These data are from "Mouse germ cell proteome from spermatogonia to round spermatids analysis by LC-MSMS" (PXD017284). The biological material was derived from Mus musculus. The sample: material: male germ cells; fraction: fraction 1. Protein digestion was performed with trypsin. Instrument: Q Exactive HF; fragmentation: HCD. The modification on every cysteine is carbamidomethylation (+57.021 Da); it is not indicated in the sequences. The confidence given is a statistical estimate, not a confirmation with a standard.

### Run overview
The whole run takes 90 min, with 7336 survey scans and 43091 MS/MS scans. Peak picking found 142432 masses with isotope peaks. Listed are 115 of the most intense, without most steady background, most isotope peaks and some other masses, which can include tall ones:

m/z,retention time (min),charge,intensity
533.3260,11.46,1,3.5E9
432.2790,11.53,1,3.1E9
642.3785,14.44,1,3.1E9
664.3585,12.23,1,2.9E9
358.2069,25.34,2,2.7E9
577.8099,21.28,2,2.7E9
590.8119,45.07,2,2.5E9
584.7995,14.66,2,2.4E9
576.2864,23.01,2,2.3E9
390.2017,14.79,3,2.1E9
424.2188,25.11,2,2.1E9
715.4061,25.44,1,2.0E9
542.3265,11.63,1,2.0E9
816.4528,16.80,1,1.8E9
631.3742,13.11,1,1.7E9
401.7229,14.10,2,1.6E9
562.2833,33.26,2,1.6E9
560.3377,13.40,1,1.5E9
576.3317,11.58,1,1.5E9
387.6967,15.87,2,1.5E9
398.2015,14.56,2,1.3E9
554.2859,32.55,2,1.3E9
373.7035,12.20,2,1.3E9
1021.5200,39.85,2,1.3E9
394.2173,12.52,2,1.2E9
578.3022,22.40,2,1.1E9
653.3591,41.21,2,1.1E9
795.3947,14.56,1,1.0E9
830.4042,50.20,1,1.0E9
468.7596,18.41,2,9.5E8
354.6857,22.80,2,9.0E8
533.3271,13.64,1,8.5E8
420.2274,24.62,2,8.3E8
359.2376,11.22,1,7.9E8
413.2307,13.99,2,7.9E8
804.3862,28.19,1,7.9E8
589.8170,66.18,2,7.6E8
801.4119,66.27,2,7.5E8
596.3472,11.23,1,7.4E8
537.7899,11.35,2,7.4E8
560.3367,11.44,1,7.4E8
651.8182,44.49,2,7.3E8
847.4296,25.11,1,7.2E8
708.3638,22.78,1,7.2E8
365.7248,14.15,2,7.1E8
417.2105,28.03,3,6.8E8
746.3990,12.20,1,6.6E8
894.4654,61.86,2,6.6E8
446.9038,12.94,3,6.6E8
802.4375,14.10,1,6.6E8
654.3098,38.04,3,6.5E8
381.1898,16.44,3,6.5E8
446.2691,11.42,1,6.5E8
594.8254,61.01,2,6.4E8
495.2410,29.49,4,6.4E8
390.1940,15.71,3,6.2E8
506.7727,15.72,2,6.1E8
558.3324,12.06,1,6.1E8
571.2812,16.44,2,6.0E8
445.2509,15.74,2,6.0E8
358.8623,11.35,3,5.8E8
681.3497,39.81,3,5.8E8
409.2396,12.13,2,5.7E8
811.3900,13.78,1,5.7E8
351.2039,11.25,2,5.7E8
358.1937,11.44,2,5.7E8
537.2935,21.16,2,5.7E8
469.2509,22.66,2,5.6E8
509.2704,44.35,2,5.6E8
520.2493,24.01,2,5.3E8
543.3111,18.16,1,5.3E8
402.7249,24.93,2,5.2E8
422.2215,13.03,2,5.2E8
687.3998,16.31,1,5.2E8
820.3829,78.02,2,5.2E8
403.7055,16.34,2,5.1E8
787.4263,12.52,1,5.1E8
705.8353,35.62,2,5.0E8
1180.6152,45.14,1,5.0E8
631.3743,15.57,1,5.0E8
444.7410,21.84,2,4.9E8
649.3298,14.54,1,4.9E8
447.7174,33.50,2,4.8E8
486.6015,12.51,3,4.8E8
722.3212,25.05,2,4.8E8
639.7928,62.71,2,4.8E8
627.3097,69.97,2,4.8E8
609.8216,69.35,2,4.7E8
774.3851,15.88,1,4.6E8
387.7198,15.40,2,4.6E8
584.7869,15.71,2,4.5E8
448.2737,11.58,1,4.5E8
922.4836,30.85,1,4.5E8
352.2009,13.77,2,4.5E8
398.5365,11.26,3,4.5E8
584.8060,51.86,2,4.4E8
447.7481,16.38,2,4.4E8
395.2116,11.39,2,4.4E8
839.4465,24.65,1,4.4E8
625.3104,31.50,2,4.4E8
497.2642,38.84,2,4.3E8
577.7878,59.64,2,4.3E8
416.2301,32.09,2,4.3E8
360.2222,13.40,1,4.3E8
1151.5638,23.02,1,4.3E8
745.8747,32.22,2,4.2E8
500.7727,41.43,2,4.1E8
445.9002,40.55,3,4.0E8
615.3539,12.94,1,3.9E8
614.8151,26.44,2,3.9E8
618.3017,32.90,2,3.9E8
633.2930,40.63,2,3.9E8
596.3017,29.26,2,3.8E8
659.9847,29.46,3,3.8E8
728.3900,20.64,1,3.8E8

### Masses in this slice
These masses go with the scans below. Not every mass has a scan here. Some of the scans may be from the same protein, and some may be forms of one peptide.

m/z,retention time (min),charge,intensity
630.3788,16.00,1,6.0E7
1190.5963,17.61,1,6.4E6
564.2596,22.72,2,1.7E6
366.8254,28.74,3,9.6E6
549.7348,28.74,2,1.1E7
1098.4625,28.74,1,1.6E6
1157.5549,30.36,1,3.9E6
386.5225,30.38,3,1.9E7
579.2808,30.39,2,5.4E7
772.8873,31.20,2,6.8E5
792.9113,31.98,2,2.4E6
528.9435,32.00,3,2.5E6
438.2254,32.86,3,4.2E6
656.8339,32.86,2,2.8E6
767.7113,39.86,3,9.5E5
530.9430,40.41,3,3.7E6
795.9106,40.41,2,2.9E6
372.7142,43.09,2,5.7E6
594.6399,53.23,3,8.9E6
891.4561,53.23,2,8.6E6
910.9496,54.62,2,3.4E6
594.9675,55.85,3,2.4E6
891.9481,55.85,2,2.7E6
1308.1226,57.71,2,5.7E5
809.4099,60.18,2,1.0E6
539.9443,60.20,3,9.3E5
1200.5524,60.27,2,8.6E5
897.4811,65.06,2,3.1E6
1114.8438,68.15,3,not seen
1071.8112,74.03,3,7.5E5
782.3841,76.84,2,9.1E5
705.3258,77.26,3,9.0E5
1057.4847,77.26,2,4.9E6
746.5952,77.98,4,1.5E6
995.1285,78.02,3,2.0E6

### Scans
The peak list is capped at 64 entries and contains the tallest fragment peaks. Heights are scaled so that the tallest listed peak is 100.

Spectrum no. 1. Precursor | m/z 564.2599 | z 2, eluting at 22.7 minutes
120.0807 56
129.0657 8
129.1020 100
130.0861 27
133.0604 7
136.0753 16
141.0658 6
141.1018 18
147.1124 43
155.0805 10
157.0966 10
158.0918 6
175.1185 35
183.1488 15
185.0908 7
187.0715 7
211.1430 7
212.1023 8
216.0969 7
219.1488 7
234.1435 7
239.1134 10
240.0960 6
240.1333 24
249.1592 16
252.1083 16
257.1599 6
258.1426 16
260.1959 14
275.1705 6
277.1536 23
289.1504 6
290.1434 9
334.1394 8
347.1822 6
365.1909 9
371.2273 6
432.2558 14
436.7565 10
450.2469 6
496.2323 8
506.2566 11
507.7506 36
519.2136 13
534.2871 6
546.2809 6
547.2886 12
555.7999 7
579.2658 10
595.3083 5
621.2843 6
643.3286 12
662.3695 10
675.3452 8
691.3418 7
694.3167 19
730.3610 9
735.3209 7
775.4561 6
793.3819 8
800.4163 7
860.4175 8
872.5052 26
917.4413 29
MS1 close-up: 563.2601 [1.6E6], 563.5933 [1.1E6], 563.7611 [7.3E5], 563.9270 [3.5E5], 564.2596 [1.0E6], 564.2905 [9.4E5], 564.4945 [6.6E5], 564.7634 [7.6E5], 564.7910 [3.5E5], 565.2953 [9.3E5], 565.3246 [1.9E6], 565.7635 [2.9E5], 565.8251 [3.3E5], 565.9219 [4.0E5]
Peak labels: -
Top candidate: unidentified

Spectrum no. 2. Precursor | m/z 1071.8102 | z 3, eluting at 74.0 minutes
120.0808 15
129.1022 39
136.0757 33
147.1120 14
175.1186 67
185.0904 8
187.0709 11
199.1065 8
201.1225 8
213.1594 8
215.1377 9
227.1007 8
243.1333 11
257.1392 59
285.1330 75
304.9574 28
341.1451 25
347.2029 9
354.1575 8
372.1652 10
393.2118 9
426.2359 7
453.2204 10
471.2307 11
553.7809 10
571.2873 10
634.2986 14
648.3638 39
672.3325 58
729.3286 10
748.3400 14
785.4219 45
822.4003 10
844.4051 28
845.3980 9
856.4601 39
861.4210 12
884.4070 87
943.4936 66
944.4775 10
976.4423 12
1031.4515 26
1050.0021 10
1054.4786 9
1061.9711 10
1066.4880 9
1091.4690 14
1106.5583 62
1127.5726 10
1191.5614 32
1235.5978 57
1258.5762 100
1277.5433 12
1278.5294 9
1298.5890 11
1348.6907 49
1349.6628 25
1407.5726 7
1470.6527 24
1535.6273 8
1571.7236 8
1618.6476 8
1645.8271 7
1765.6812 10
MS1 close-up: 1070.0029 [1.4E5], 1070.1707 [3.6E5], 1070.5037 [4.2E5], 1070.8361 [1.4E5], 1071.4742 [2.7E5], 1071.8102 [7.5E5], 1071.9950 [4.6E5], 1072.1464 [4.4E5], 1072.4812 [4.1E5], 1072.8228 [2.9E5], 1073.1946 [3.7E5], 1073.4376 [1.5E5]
Peak labels:
immonium F 120.0808
immonium Y 136.0757
y1 175.1186
GE internal 187.0709
VL internal 213.1594
TL internal 215.1377
LE internal 243.1333
a2 257.1392
b2 285.1330
y3 347.2029
b3-H2O 354.1575
b3 372.1652
y7^2 393.2118
b4-H2O 453.2204
b4 471.2307
y10^2 553.7809
b5 634.2986
y6 648.3638
b6 748.3400
y7 785.4219
b7-NH3 844.4051
y8 856.4601
b7 861.4210
y9 943.4936
b8 976.4423
b9 1091.4690
y10 1106.5583
y11 1235.5978
b11 1277.5433
y12 1348.6907
b13 1535.6273
b15 1765.6812
Top candidate: HFSVYNLDDGEEEDDVLEYSAHSTLTAR with an M+1 precursor
Est. probability: 99%
From: Gene model 773, (NCBI) (Gm773, Q3TML4)

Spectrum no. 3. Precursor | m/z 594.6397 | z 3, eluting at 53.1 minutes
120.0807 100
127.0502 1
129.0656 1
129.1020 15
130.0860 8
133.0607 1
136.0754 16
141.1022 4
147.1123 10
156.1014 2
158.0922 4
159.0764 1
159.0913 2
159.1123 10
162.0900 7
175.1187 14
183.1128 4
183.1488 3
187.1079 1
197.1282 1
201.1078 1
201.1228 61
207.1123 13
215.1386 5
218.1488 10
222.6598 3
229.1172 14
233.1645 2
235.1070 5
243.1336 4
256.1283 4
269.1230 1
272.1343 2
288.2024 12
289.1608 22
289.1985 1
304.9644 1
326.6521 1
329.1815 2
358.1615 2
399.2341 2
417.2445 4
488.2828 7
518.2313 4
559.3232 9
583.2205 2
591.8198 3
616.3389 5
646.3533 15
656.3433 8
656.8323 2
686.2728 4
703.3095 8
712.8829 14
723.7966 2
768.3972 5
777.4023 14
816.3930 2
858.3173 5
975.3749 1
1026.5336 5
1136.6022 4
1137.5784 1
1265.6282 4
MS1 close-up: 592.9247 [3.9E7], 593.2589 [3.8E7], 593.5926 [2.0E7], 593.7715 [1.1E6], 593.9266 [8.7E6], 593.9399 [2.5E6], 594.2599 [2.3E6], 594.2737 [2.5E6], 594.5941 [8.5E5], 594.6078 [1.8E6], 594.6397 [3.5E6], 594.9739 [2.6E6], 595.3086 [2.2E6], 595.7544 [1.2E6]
Peak labels:
y1-NH3 158.0922
y1 175.1187
a2 201.1228
b2 229.1172
y2-NH3 272.1343
y2 289.1608
b3 358.1615
IER internal 399.2341
y4 518.2313
y10^2 591.8198
y11^2 656.3433
y6 703.3095
y12^2 712.8829
y13-H2O^2 768.3972
y13^2 777.4023
y7 816.3930
y9 1026.5336
Top candidate: DLEIERPILGQNDNR
Est. probability: 99%
From: Protein NDRG3 (Ndrg3, Q9QYF9)

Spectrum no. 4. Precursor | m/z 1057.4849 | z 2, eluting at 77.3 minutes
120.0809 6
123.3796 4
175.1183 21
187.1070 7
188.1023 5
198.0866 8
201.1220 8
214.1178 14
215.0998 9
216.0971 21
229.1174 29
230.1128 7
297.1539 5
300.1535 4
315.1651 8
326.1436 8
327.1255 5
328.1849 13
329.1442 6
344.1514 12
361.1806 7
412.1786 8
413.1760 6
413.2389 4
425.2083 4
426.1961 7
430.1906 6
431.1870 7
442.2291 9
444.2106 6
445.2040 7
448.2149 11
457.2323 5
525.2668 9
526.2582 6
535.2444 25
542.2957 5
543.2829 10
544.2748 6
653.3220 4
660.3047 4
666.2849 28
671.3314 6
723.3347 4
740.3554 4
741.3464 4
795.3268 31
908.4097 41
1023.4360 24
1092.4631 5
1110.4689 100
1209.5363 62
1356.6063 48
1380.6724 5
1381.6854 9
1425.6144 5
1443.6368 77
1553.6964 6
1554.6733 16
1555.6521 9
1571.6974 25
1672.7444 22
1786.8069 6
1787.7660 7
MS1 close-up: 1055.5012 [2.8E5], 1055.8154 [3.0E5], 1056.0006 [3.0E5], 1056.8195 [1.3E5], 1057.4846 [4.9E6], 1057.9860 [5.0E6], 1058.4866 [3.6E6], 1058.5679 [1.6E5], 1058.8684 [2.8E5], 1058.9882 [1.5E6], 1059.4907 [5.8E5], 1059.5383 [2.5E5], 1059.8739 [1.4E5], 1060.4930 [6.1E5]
Peak labels:
immonium F 120.0809
y1 175.1183
VS internal 187.1070
NT-CO internal 188.1023
NT-H2O internal 198.0866
a2 201.1220
VN internal 214.1178
DV internal 215.0998
NT internal 216.0971
b2 229.1174
TQ internal 230.1128
VNT-H2O internal 297.1539
VNT internal 315.1651
b3 328.1849
DVN internal 329.1442
y3-NH3 344.1514
y3 361.1806
DVNT internal 430.1906
y4-NH3 431.1870
b4 442.2291
y4 448.2149
b5-H2O 525.2668
y5 535.2444
b6-H2O 653.3220
y6 666.2849
b6 671.3314
b7-H2O 740.3554
y7 795.3268
y8 908.4097
y9 1023.4360
y10-H2O 1092.4631
y10 1110.4689
y11 1209.5363
y12 1356.6063
y13-H2O 1425.6144
y13 1443.6368
y14-H2O 1553.6964
y14-NH3 1554.6733
y14 1571.6974
y15 1672.7444
Top candidate: LDVNTQSFVSDIEMSSGER
Est. probability: 99%
From: Telomere-associated protein RIF1 (Rif1, Q6PR54)

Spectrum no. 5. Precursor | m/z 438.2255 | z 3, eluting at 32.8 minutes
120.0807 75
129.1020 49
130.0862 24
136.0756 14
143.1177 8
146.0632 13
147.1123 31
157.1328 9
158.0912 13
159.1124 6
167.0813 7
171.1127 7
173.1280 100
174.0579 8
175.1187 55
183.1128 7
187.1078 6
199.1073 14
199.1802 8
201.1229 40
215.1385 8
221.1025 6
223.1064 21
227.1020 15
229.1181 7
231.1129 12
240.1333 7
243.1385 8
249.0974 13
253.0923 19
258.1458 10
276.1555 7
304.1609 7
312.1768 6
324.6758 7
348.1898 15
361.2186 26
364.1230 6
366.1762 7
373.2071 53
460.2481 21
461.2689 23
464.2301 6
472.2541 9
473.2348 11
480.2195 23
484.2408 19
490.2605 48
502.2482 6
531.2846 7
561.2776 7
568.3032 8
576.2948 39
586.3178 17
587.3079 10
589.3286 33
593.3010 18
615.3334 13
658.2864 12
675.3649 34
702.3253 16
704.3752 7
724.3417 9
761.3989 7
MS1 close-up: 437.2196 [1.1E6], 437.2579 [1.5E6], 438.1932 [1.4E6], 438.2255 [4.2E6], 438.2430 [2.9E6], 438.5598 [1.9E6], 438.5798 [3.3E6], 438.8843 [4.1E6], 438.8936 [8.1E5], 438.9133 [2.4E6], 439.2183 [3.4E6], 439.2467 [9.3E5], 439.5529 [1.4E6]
Peak labels:
y1-NH3 158.0912
y1 175.1187
y3 361.2186
HDL internal 366.1762
y4-H2O 472.2541
y4-NH3 473.2348
b4 480.2195
y4 490.2605
y5 589.3286
b5 593.3010
b6 724.3417
Top candidate: VQHDLMVESVR
Est. probability: 99%
From: Interactor of HORMAD1 protein 1 (Iho1, Q6PDM4)
Likely co-fragmented peptide: NKETLIIEPEK, 3+, precursor 438.58. Ions: y1 147.1123, y2 276.1555, y3 373.2071, y4 502.2482, b5 586.3178, y5 615.3334

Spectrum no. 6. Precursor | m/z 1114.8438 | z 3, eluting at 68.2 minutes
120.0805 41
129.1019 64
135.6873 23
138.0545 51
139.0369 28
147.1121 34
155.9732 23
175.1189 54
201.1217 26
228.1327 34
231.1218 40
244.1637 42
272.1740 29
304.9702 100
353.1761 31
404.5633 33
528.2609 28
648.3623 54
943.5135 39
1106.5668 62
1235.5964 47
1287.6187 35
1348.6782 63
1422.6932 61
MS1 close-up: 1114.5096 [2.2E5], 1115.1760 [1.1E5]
Peak labels:
immonium F 120.0805
y1 175.1189
y6 648.3623
y9 943.5135
y10 1106.5668
y11 1235.5964
y12 1348.6782
Top candidate: KHFSVYNLDDGEEEDDVLEYSAHSTLTAR with an M+2 precursor
Est. probability: 60%
From: Gene model 773, (NCBI) (Gm773, Q3TML4), if the peptide is right

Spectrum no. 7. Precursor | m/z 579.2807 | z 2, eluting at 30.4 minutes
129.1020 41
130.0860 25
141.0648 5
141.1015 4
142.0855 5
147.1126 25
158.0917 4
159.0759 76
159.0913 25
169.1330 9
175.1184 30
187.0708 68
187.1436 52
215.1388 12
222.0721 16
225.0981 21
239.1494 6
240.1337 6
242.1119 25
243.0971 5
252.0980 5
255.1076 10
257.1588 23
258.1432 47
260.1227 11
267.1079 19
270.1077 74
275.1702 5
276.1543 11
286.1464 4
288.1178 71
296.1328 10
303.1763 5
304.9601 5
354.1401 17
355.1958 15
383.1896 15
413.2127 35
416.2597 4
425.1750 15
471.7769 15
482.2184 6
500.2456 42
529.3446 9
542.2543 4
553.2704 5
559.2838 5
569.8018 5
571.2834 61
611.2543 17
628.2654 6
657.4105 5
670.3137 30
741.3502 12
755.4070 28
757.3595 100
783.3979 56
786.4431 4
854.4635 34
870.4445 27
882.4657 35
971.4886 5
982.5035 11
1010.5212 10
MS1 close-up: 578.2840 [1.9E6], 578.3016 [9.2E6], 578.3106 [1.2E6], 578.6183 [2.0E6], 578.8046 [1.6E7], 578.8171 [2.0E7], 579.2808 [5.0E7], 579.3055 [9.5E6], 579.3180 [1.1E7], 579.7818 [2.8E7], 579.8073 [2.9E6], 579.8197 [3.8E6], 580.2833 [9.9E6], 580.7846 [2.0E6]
Peak labels:
y1-H2O 129.1020
y1-NH3 130.0860
y1 147.1126
a2 159.0759
immonium W 159.0913
b2 187.0708
TL-CO internal 187.1436
TL internal 215.1388
SH internal 225.0981
y2-H2O 258.1432
a3 260.1227
HE internal 267.1079
b3-H2O 270.1077
y2 276.1543
y5^2 286.1464
b3 288.1178
ASH internal 296.1328
SHE internal 354.1401
b4-H2O 383.1896
y3 413.2127
ASHE internal 425.1750
y4 500.2456
y5-H2O 553.2704
y5 571.2834
y6 757.3595
y7 870.4445
y8 971.4886
Top candidate: DATLWASHEK
Est. probability: 99%
From: Serine hydroxymethyltransferase, cytosolic (Shmt1, P50431)

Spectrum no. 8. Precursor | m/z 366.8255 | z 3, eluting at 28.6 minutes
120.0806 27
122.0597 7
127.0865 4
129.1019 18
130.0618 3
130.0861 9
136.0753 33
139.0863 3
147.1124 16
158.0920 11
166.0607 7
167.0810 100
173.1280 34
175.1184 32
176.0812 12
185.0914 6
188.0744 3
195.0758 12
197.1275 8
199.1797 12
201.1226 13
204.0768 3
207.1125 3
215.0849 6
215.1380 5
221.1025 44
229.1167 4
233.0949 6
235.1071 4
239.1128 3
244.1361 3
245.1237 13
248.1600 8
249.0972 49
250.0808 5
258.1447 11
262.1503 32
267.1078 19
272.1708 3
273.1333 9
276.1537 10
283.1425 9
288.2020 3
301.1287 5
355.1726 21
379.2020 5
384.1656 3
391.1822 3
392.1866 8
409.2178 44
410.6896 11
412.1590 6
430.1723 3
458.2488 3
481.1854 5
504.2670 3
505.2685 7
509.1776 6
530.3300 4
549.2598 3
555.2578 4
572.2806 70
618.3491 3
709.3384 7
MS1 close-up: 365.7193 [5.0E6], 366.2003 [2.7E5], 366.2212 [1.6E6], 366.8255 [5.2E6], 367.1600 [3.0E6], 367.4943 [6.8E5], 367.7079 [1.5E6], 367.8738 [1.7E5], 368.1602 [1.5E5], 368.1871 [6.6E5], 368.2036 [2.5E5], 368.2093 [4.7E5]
Peak labels:
immonium F 120.0806
immonium Y 136.0753
y1-NH3 158.0920
y1 175.1184
a2 233.0949
y2-H2O 244.1361
y2-NH3 245.1237
y2 262.1503
y5^2 355.1726
y3 409.2178
y6-H2O^2 410.6896
EHY-H2O internal 412.1590
EHY internal 430.1723
b4-H2O 509.1776
y4-NH3 555.2578
y4 572.2806
y5 709.3384
Top candidate: EMEHYFSR
Est. probability: 99%
From: Phosphoacetylglucosamine mutase (Pgm3, Q9CYR6)

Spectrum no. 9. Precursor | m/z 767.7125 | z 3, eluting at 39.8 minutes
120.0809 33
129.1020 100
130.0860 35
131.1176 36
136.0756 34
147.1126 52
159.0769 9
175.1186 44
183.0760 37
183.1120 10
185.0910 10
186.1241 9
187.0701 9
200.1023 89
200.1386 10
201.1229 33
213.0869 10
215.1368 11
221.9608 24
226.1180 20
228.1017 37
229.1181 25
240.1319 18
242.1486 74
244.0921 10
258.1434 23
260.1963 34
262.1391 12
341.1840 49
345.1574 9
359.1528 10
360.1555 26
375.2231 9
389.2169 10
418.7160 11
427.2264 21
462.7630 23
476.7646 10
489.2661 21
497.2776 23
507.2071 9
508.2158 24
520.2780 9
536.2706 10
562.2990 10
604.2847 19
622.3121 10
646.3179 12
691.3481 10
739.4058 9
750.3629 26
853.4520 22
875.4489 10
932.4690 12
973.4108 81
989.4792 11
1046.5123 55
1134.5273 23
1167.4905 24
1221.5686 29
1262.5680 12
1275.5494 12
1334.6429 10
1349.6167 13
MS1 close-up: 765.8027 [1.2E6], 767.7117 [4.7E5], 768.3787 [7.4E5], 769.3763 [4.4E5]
Peak labels:
y1-H2O 129.1020
y1-NH3 130.0860
y1 147.1126
EGG internal 244.0921
y2 262.1391
KPD internal 341.1840
y3 375.2231
b7-NH3^2 418.7160
b7^2 427.2264
b8^2 476.7646
y4 489.2661
b4 497.2776
b9^2 520.2780
y5 604.2847
b6 739.4058
b7 853.4520
y8 875.4489
y9 932.4690
y10 989.4792
y11 1046.5123
y13 1262.5680
y14 1349.6167
Top candidate: RKPDLENVSSEGGGGTLDNLDK
Est. probability: 99%
From: Telomere-associated protein RIF1 (Rif1, Q6PR54)

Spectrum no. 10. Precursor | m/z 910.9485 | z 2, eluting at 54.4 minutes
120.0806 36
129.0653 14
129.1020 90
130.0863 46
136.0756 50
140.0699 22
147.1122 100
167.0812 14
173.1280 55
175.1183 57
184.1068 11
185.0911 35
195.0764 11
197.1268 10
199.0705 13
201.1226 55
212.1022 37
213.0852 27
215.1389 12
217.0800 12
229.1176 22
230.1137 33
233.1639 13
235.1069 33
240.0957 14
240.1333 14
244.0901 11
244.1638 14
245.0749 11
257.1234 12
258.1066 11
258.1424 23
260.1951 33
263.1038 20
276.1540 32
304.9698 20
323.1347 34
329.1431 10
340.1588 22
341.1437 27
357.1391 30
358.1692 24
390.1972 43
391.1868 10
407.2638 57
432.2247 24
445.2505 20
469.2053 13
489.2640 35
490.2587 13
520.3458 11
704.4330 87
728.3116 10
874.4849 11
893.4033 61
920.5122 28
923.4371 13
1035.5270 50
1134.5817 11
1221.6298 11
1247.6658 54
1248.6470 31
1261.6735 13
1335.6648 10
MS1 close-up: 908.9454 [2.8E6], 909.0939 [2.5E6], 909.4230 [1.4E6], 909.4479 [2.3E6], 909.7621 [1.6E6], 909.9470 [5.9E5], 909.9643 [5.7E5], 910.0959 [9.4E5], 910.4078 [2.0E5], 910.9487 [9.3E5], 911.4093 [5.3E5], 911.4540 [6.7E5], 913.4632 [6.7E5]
Peak labels:
immonium F 120.0806
y1-H2O 129.1020
y1-NH3 130.0863
y1 147.1122
b2-H2O 212.1022
b2-NH3 213.0852
b2 230.1137
y2 260.1951
b3-H2O 340.1588
b3-NH3 341.1437
b3 358.1692
y3 407.2638
b4-NH3 469.2053
y4 520.3458
y6 704.4330
y8 920.5122
y9 1035.5270
y10 1134.5817
y11 1221.6298
y12 1335.6648
Top candidate: QTQQNSVDSEPSIFIK
Est. probability: 99%
From: Interactor of HORMAD1 protein 1 (Iho1, Q6PDM4)

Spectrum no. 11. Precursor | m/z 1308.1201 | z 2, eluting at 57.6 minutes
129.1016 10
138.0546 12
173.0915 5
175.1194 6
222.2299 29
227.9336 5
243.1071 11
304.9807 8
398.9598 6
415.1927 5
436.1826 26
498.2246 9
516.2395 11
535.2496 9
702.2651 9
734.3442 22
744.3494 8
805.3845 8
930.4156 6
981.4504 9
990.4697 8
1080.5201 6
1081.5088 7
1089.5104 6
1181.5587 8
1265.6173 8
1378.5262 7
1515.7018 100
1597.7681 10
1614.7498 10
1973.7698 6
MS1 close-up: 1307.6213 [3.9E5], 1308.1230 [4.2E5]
Peak labels:
y1-H2O 129.1016
b2 173.0915
NQ internal 243.1071
b4 415.1927
y3 436.1826
b5-H2O 498.2246
b5 516.2395
y4 535.2496
y6 734.3442
b7 744.3494
y7 805.3845
y9 990.4697
b11-H2O 1081.5088
y14 1515.7018
y15-NH3 1597.7681
Top candidate: TANQTLDGQAVPDVDVNAAAQVCEK with an M+1 precursor
Est. probability: 90%
From: Telomere-associated protein RIF1 (Rif1, Q6PR54)

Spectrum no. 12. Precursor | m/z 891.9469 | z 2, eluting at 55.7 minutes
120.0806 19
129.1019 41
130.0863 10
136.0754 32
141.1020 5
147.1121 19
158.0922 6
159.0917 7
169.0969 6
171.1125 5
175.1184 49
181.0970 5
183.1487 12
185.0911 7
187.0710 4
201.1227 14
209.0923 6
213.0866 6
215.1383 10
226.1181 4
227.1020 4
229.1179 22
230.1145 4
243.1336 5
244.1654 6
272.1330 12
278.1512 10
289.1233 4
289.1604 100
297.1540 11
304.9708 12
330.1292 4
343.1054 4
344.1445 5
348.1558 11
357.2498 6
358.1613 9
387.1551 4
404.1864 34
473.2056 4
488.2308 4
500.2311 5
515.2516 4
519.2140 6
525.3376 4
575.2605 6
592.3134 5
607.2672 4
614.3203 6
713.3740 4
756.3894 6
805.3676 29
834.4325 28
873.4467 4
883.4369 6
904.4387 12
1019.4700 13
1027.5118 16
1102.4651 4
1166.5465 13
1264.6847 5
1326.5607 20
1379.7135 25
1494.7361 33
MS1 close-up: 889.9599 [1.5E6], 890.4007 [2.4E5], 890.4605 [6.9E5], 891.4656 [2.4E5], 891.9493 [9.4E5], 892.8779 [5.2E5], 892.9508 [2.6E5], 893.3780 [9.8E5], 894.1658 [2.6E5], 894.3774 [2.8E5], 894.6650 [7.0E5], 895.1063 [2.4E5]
Against scan 3, this peptide measures about 0.98 Da heavier. Shared peaks include scan 3's b2, b3, y1 and y2. Moved by the same mass, divided by the ion's charge: scan 3's y4 to 519.2140, y9 to 1027.5118, y10^2 to 592.3134, y12^2 to 713.3740.
Peak labels:
y1-NH3 158.0922
LG internal 171.1125
y1 175.1184
a2 201.1227
LE-CO internal 215.1383
b2 229.1179
LE internal 243.1336
y2-NH3 272.1330
y2 289.1604
b3 358.1613
y3 404.1864
y4 519.2140
y10^2 592.3134
y12^2 713.3740
b6 756.3894
y14^2 834.4325
precursor-NH3^2 883.4369
y9 1027.5118
b11 1264.6847
b12 1379.7135
b13 1494.7361
Top candidate: DLEIERPILGQN[Deamidated]DNR
Est. probability: 99%
From: Protein NDRG3 (Ndrg3, Q9QYF9)

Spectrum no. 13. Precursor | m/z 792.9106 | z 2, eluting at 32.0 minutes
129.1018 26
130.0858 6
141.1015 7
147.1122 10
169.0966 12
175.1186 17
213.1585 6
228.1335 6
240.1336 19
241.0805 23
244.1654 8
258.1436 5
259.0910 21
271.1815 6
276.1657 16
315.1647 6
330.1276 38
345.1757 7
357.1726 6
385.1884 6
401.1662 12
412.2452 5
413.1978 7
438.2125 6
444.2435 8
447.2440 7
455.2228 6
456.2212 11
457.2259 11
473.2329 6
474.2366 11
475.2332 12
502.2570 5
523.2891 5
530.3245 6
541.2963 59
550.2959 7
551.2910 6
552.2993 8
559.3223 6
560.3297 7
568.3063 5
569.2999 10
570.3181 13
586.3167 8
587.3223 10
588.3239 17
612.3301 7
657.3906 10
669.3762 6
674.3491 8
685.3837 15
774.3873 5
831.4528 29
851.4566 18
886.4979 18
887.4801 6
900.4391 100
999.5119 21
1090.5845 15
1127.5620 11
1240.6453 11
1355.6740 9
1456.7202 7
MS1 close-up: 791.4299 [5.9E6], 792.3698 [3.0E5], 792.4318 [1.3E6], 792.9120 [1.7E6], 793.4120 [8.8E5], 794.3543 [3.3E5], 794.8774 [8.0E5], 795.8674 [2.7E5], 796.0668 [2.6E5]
Peak labels:
y1 175.1186
y2 276.1657
b3 345.1757
DLQ internal 357.1726
y4 502.2570
b5-H2O 568.3063
b5 586.3167
a6 657.3906
y6 674.3491
b6 685.3837
y8 900.4391
y9 999.5119
y10 1127.5620
y11 1240.6453
y12 1355.6740
y13 1456.7202
Top candidate: KTDLQVPETAPETR
Est. probability: 99%
From: Telomere-associated protein RIF1 (Rif1, Q6PR54)

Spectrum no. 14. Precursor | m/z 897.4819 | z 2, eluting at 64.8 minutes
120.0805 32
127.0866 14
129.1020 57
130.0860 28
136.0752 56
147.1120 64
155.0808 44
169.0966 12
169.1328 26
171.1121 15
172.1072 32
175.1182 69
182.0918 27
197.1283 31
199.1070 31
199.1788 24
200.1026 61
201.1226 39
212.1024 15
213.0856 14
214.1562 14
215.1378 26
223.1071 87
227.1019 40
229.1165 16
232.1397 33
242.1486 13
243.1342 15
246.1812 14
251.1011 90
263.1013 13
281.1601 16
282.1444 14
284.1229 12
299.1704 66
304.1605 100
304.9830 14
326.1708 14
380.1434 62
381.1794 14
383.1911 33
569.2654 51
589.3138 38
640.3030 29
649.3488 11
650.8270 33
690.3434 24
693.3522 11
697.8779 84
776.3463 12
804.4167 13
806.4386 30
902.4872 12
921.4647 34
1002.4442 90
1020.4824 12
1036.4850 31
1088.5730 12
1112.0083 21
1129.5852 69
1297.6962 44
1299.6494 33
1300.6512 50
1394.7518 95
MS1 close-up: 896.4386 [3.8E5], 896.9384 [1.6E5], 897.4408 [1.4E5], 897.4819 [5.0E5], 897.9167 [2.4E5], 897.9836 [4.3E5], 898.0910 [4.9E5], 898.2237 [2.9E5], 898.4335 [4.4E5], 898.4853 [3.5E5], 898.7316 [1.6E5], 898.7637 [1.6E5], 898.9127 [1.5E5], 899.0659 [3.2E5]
Peak labels:
y1-H2O 129.1020
y1-NH3 130.0860
y1 147.1120
a2 172.1072
b2-H2O 182.0918
b2 200.1026
y2 246.1812
b3-H2O 281.1601
b3-NH3 282.1444
b3 299.1704
b4-NH3 383.1911
y5 589.3138
y12^2 649.3488
y13^2 697.8779
y8 902.4872
y12 1297.6962
y13 1394.7518
Top candidate: QAVTPPGLQEAIN[Deamidated]DLVK
Est. probability: 95%
From: Phosphoacetylglucosamine mutase (Pgm3, Q9CYR6)

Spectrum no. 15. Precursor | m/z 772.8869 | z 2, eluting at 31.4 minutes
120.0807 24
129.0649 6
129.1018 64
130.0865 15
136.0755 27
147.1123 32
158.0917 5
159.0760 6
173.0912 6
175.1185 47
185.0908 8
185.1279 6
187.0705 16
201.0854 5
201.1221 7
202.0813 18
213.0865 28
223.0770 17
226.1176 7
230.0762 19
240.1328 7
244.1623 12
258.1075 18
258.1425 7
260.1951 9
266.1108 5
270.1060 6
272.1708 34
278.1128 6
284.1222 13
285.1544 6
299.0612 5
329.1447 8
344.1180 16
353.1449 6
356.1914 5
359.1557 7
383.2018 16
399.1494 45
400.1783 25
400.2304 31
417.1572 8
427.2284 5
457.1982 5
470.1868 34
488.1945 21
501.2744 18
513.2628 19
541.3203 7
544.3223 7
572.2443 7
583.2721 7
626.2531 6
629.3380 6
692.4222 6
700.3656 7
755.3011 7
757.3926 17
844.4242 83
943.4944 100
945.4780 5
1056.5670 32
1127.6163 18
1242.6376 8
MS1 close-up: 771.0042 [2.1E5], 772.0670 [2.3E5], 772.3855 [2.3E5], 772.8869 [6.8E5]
Peak labels: -
Top candidate: no peptide assigned

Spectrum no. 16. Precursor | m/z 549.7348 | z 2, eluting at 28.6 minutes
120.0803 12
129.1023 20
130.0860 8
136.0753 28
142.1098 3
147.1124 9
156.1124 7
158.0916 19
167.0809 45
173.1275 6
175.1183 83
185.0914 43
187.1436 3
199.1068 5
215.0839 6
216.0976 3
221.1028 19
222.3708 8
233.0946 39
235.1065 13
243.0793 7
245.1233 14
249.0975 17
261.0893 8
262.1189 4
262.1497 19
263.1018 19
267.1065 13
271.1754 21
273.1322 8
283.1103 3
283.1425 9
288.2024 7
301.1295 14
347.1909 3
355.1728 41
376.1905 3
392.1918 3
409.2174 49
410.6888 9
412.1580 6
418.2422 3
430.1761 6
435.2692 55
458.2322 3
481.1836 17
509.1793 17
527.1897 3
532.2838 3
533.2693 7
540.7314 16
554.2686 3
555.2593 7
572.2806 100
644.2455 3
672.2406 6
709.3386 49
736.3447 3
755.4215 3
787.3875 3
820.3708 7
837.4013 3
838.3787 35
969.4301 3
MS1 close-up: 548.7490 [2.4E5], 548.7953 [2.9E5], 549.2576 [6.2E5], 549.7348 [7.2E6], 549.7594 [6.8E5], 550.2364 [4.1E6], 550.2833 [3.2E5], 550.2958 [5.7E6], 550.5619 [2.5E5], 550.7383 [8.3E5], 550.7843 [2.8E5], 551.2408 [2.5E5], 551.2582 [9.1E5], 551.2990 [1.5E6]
The same neutral mass as scan 8, in a different charge state and at about the same time. Shared peaks include scan 8's y1, y2, y3, y4, y5 and y5^2.
Peak labels:
immonium F 120.0803
immonium Y 136.0753
y1-NH3 158.0916
y1 175.1183
a2 233.0946
FS internal 235.1065
b2-H2O 243.0793
y2-NH3 245.1233
EH-H2O internal 249.0975
b2 261.0893
y2 262.1497
EH internal 267.1065
HY-CO internal 273.1322
HY internal 301.1295
y5^2 355.1728
y3-NH3 392.1918
y3 409.2174
y6-H2O^2 410.6888
b4-H2O 509.1793
b4 527.1897
precursor-H2O^2 540.7314
y4-H2O 554.2686
y4-NH3 555.2593
y4 572.2806
b5-H2O 672.2406
y5 709.3386
y6-H2O 820.3708
y6 838.3787
Top candidate: EMEHYFSR
Est. probability: 99%
From: Phosphoacetylglucosamine mutase (Pgm3, Q9CYR6)

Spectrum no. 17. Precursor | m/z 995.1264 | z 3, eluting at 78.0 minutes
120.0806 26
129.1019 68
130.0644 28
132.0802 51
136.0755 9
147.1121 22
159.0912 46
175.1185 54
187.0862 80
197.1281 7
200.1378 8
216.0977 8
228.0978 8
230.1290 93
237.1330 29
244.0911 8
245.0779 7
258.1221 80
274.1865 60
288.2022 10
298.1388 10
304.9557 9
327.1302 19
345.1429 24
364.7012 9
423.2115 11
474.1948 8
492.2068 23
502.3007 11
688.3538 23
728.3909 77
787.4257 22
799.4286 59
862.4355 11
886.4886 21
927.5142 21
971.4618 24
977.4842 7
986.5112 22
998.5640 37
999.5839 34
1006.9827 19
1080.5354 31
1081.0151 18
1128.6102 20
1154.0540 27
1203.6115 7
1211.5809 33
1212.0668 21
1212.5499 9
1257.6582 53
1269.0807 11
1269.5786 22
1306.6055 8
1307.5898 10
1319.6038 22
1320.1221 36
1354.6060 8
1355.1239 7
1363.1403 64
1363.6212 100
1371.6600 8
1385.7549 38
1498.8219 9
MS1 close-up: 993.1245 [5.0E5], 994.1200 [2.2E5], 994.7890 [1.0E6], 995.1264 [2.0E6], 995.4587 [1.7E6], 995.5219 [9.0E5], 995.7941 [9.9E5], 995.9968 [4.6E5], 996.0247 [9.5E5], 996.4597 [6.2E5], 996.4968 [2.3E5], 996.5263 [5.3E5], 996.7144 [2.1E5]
Peak labels:
immonium F 120.0806
immonium W 159.0912
y1 175.1185
AK internal 200.1378
a2 230.1290
ED internal 245.0779
b2 258.1221
y2 274.1865
APE internal 298.1388
y6^2 364.7012
y4 502.3007
y6 728.3909
y7 799.4286
y8 927.5142
y17^2 971.4618
y9 998.5640
y18^2 1006.9827
y19^2 1080.5354
y20^2 1154.0540
y21^2 1211.5809
y22^2 1269.0807
y22^2 M+1 1269.5786
y23^2 1319.6038
y24-NH3^2 1354.6060
b24^2 1355.1239
y24^2 1363.1403
y12 1371.6600
Top candidate: AWSTDDFFAGLREDEEDAKAPEEVVR with an M+1 precursor
Est. probability: 99%
From: WD repeat-containing protein 55 (Wdr55, Q9CX97)

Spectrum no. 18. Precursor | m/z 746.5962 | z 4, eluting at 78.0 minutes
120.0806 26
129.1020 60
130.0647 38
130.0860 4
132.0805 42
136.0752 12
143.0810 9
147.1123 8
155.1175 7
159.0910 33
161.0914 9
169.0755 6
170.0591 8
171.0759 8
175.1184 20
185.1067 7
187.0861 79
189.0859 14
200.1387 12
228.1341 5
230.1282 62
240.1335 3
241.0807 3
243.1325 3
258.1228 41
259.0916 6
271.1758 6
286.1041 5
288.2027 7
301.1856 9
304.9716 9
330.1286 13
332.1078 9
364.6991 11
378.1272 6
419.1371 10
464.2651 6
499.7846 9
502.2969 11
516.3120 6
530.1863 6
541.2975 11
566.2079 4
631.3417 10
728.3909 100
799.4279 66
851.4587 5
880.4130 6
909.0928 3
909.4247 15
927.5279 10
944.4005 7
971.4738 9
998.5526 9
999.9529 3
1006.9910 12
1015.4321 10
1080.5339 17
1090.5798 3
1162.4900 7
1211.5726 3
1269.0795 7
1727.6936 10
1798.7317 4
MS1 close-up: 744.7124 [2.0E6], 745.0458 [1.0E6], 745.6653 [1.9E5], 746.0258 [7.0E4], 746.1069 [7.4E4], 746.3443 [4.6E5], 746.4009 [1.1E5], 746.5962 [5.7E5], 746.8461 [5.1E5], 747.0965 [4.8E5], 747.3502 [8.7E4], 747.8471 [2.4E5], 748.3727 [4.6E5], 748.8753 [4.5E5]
Peak labels:
immonium F 120.0806
immonium W 159.0910
ST-CO internal 161.0914
ST-H2O internal 171.0759
y1 175.1184
ST internal 189.0859
AK internal 200.1387
a2 230.1282
EE-H2O internal 241.0807
b2 258.1228
EE internal 259.0916
AKA internal 271.1758
TDD internal 332.1078
y6^2 364.6991
DDF internal 378.1272
STDD internal 419.1371
y8^2 464.2651
y9^2 499.7846
y4 502.2969
y5 631.3417
y6 728.3909
y7 799.4279
y24^3 909.0928
y24^3 M+1 909.4247
y8 927.5279
y17^2 971.4738
y9 998.5526
y18^2 1006.9910
y19^2 1080.5339
y21^2 1211.5726
y22^2 1269.0795
Top candidate: AWSTDDFFAGLREDEEDAKAPEEVVR with an M+1 precursor
Est. probability: 99%
From: WD repeat-containing protein 55 (Wdr55, Q9CX97)

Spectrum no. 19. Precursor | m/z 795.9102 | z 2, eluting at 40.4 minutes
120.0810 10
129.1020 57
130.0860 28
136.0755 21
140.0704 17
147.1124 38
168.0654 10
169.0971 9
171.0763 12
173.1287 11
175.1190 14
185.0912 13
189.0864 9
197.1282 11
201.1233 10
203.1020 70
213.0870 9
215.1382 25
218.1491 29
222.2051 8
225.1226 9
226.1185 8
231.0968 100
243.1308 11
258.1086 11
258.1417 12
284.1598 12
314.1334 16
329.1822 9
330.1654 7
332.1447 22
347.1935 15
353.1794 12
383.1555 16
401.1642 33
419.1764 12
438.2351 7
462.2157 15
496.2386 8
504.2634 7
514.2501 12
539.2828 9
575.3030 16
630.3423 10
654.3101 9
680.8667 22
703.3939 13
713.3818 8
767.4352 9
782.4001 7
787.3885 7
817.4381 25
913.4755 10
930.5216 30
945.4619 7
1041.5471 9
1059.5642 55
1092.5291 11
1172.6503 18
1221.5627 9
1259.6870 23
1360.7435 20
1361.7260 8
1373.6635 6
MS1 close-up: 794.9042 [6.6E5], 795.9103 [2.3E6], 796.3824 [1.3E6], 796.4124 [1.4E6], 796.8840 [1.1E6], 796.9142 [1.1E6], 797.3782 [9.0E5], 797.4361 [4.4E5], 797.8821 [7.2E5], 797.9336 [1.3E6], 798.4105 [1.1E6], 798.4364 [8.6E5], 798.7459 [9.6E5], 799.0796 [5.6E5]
Peak labels:
y1-H2O 129.1020
y1-NH3 130.0860
y1 147.1124
TS-H2O internal 171.0763
TS internal 189.0864
y2-NH3 201.1233
a2 203.1020
b2-H2O 213.0870
y2 218.1491
b2 231.0968
b3-H2O 314.1334
y3-H2O 329.1822
y3-NH3 330.1654
b3 332.1447
y3 347.1935
b4-H2O 401.1642
b4 419.1764
y4 462.2157
b5-H2O 514.2501
y5 575.3030
y11^2 630.3423
y12^2 680.8667
y6 703.3939
y7 817.4381
y8 930.5216
y9-H2O 1041.5471
y9 1059.5642
y10 1172.6503
y11 1259.6870
y12 1360.7435
b12 1373.6635
Top candidate: TETSIELNKLDEAK
Est. probability: 99%
From: Telomere-associated protein RIF1 (Rif1, Q6PR54)
Likely co-fragmented peptide: ELQEFYKDTYQK, 2+, precursor 796.38. Ions: b2 243.1308, y3 438.2351, y4 539.2828, y5 654.3101, y6 782.4001, y7 945.4619, y8 1092.5291

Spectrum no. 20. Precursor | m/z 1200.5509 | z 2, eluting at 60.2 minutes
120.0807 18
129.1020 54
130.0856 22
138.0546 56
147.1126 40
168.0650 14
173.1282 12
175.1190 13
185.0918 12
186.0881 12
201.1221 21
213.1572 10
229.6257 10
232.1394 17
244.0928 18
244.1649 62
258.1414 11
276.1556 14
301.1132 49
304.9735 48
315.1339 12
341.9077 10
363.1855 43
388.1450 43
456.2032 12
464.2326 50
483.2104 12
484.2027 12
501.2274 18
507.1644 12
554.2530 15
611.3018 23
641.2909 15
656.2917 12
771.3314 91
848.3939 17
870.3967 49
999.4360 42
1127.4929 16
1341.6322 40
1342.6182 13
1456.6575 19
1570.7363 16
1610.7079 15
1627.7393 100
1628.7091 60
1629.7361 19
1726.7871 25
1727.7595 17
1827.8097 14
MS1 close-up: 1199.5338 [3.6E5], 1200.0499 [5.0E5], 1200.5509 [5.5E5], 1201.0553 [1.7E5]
Peak labels:
immonium F 120.0807
y1-H2O 129.1020
y1-NH3 130.0856
y1 147.1126
a2 173.1282
b2 201.1221
NE internal 244.0928
b3 258.1414
y2 276.1556
GNE internal 301.1132
y3 363.1855
SGNE internal 388.1450
y4 464.2326
b5-H2O 483.2104
b5-NH3 484.2027
b5 501.2274
b6-H2O 554.2530
y5 611.3018
b7-NH3 656.2917
y6 771.3314
y7 870.3967
y8 999.4360
y9 1127.4929
y11 1341.6322
y12 1456.6575
y14-NH3 1610.7079
y14 1627.7393
y15 1726.7871
y16 1827.8097
Top candidate: LSGNEATVGNDTLQEVCFTSEK with an M+1 precursor
Est. probability: 99%
From: Telomere-associated protein RIF1 (Rif1, Q6PR54)

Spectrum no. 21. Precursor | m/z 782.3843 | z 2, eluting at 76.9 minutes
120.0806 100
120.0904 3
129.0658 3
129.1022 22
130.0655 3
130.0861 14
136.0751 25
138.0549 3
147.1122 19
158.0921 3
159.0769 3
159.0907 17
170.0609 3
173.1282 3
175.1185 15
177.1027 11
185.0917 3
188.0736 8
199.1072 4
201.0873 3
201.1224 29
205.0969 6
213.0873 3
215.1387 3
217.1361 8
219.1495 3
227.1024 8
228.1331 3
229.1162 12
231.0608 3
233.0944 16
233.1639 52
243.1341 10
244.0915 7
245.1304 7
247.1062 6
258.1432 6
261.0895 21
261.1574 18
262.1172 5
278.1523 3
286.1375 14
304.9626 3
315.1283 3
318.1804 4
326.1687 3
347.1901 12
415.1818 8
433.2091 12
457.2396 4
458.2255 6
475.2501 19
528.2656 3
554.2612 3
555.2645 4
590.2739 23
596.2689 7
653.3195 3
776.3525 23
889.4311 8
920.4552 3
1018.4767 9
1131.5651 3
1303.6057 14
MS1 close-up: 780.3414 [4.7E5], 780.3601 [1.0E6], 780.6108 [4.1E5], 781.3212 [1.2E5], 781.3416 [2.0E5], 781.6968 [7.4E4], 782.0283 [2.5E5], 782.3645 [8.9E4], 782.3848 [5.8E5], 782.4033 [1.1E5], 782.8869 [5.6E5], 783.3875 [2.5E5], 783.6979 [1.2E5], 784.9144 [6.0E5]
Peak labels:
immonium F 120.0806
y1-H2O 129.1022
y1-NH3 130.0861
y1 147.1122
immonium W 159.0907
AE internal 201.0873
DI-CO internal 201.1224
IE-CO internal 215.1387
DI internal 229.1162
a2 233.1639
IE internal 243.1341
N[Deamidated]Q internal 244.0915
y2-H2O 258.1432
b2 261.1574
LGD internal 286.1375
N[Deamidated]QA internal 315.1283
b3 318.1804
y3 347.1901
GDIE internal 415.1818
b4 433.2091
y4-H2O 457.2396
y4-NH3 458.2255
y4 475.2501
y5 590.2739
y6 776.3525
y7 889.4311
y8 1018.4767
y9 1131.5651
y11 1303.6057
Top candidate: FLGDIEIWN[Deamidated]QAEK
Est. probability: 99%
From: Threonine--tRNA ligase 1, cytoplasmic (Tars1, Q9D0R2)

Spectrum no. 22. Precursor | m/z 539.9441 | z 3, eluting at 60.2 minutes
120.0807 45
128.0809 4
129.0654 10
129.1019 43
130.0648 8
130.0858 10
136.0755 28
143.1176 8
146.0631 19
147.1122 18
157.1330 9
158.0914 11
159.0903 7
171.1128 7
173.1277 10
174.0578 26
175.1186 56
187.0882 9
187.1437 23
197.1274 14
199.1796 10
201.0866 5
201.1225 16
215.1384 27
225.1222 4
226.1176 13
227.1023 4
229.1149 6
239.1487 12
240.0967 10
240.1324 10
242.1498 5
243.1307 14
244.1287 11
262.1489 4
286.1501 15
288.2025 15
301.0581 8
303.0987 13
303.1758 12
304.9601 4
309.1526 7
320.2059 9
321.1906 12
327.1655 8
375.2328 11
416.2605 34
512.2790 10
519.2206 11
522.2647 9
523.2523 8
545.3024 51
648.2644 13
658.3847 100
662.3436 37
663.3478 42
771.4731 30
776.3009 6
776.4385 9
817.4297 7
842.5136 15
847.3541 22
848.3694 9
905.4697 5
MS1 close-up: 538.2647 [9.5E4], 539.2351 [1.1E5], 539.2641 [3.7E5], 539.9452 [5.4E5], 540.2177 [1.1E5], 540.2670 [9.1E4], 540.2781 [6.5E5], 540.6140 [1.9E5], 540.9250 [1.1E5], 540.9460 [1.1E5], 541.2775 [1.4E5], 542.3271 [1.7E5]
Peak labels:
y1-NH3 158.0914
y1 175.1186
b2-H2O 226.1176
b2-NH3 227.1023
b2 244.1287
y2-NH3 286.1501
y2 303.1758
y3 416.2605
b5 519.2206
y4 545.3024
b6 648.2644
y5 658.3847
y6 771.4731
y7 842.5136
b8 847.3541
Top candidate: DKGSMEQAILEIQR
Est. probability: 98%
From: Interactor of HORMAD1 protein 1 (Iho1, Q6PDM4)

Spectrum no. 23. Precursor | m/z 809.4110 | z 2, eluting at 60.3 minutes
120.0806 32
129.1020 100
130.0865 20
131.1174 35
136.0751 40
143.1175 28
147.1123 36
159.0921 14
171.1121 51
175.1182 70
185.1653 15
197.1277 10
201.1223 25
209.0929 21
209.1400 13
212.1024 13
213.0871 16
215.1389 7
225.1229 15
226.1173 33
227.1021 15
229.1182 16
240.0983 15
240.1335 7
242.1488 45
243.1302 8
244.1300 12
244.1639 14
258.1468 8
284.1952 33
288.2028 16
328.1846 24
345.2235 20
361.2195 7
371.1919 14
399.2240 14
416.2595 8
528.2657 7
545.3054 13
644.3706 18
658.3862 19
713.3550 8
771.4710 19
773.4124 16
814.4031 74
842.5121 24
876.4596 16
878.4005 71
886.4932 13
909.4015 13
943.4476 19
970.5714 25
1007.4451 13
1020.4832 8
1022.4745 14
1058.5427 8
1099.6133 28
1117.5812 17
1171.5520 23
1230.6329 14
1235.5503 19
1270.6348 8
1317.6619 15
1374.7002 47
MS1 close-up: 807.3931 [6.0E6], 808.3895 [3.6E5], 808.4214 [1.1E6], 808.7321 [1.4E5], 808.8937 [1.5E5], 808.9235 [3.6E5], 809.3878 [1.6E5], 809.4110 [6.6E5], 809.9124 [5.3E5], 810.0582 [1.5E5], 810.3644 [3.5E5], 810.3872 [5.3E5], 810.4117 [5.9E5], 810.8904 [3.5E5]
Same neutral mass as scan 22, at another charge and at about the same time. The peaks in common include that scan's b2, y1, y3, y4, y5, y6 and y7.
Peak labels:
y1 175.1182
b2-H2O 226.1173
b2-NH3 227.1021
b2 244.1300
EIQ internal 371.1919
y3 416.2595
b10-H2O^2 528.2657
y4 545.3054
y5 658.3862
b13-H2O^2 713.3550
y6 771.4710
y7 842.5121
y8 970.5714
y9 1099.6133
y10 1230.6329
y11 1317.6619
y12 1374.7002
Top candidate: DKGSMEQAILEIQR
Est. probability: 99%
From: Interactor of HORMAD1 protein 1 (Iho1, Q6PDM4)

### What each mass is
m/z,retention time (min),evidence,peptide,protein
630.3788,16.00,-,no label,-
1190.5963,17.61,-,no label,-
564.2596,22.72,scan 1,no label,-
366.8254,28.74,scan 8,EMEHYFSR,Pgm3
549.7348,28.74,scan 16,EMEHYFSR,Pgm3
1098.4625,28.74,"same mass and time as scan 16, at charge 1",EMEHYFSR,Pgm3
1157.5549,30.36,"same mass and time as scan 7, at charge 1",DATLWASHEK,Shmt1
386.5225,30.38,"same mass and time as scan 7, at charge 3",DATLWASHEK,Shmt1
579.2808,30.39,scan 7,DATLWASHEK,Shmt1
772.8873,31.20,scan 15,no label,-
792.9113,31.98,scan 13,KTDLQVPETAPETR,Rif1
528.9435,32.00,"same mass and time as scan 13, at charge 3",KTDLQVPETAPETR,Rif1
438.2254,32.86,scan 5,VQHDLMVESVR,Iho1
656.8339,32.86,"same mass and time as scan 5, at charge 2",VQHDLMVESVR,Iho1
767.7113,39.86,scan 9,RKPDLENVSSEGGGGTLDNLDK,Rif1
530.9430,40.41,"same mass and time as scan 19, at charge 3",TETSIELNKLDEAK,Rif1
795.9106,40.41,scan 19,TETSIELNKLDEAK,Rif1
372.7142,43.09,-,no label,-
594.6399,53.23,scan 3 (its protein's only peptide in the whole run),DLEIERPILGQNDNR,Ndrg3 (rests on one peptide)
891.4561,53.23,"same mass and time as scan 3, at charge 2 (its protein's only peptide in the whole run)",DLEIERPILGQNDNR,Ndrg3 (rests on one peptide)
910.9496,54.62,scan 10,QTQQNSVDSEPSIFIK,Iho1
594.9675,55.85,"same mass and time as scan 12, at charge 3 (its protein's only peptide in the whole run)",DLEIERPILGQN[Deamidated]DNR,Ndrg3 (rests on one peptide)
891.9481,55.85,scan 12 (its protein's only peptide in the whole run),DLEIERPILGQN[Deamidated]DNR,Ndrg3 (rests on one peptide)
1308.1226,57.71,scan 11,TANQTLDGQAVPDVDVNAAAQVCEK with an M+1 precursor,Rif1
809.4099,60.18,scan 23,DKGSMEQAILEIQR,Iho1
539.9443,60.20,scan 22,DKGSMEQAILEIQR,Iho1
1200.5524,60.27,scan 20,LSGNEATVGNDTLQEVCFTSEK with an M+1 precursor,Rif1
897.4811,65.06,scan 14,QAVTPPGLQEAIN[Deamidated]DLVK,Pgm3
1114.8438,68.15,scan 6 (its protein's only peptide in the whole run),KHFSVYNLDDGEEEDDVLEYSAHSTLTAR with an M+2 precursor (uncertain),"Gm773, if the peptide is right (rests on one peptide)"
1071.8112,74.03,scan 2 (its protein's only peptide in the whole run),HFSVYNLDDGEEEDDVLEYSAHSTLTAR with an M+1 precursor,Gm773 (rests on one peptide)
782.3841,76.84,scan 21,FLGDIEIWN[Deamidated]QAEK,Tars1
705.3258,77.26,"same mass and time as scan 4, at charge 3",LDVNTQSFVSDIEMSSGER,Rif1
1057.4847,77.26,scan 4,LDVNTQSFVSDIEMSSGER,Rif1
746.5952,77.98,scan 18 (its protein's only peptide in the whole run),AWSTDDFFAGLREDEEDAKAPEEVVR with an M+1 precursor,Wdr55 (rests on one peptide)
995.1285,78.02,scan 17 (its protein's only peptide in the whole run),AWSTDDFFAGLREDEEDAKAPEEVVR with an M+1 precursor,Wdr55 (rests on one peptide)

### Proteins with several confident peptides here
- Scans 4, 9, 11, 13, 19 and 20: 6 peptides of Telomere-associated protein RIF1 (Rif1, Q6PR54). These scans cover residues 1489-1510, 1583-1607, 1738-1751, 2011-2029 and 2035-2070 of its 2419 residues.
- Scans 5, 10, 22 and 23: 3 peptides of Interactor of HORMAD1 protein 1 (Iho1, Q6PDM4). These scans cover residues 69-84 and 183-207 of its 574 residues.
- Scans 8, 14 and 16: 2 peptides of Phosphoacetylglucosamine mutase (Pgm3, Q9CYR6). These scans cover residues 223-230 and 470-486 of its 542 residues.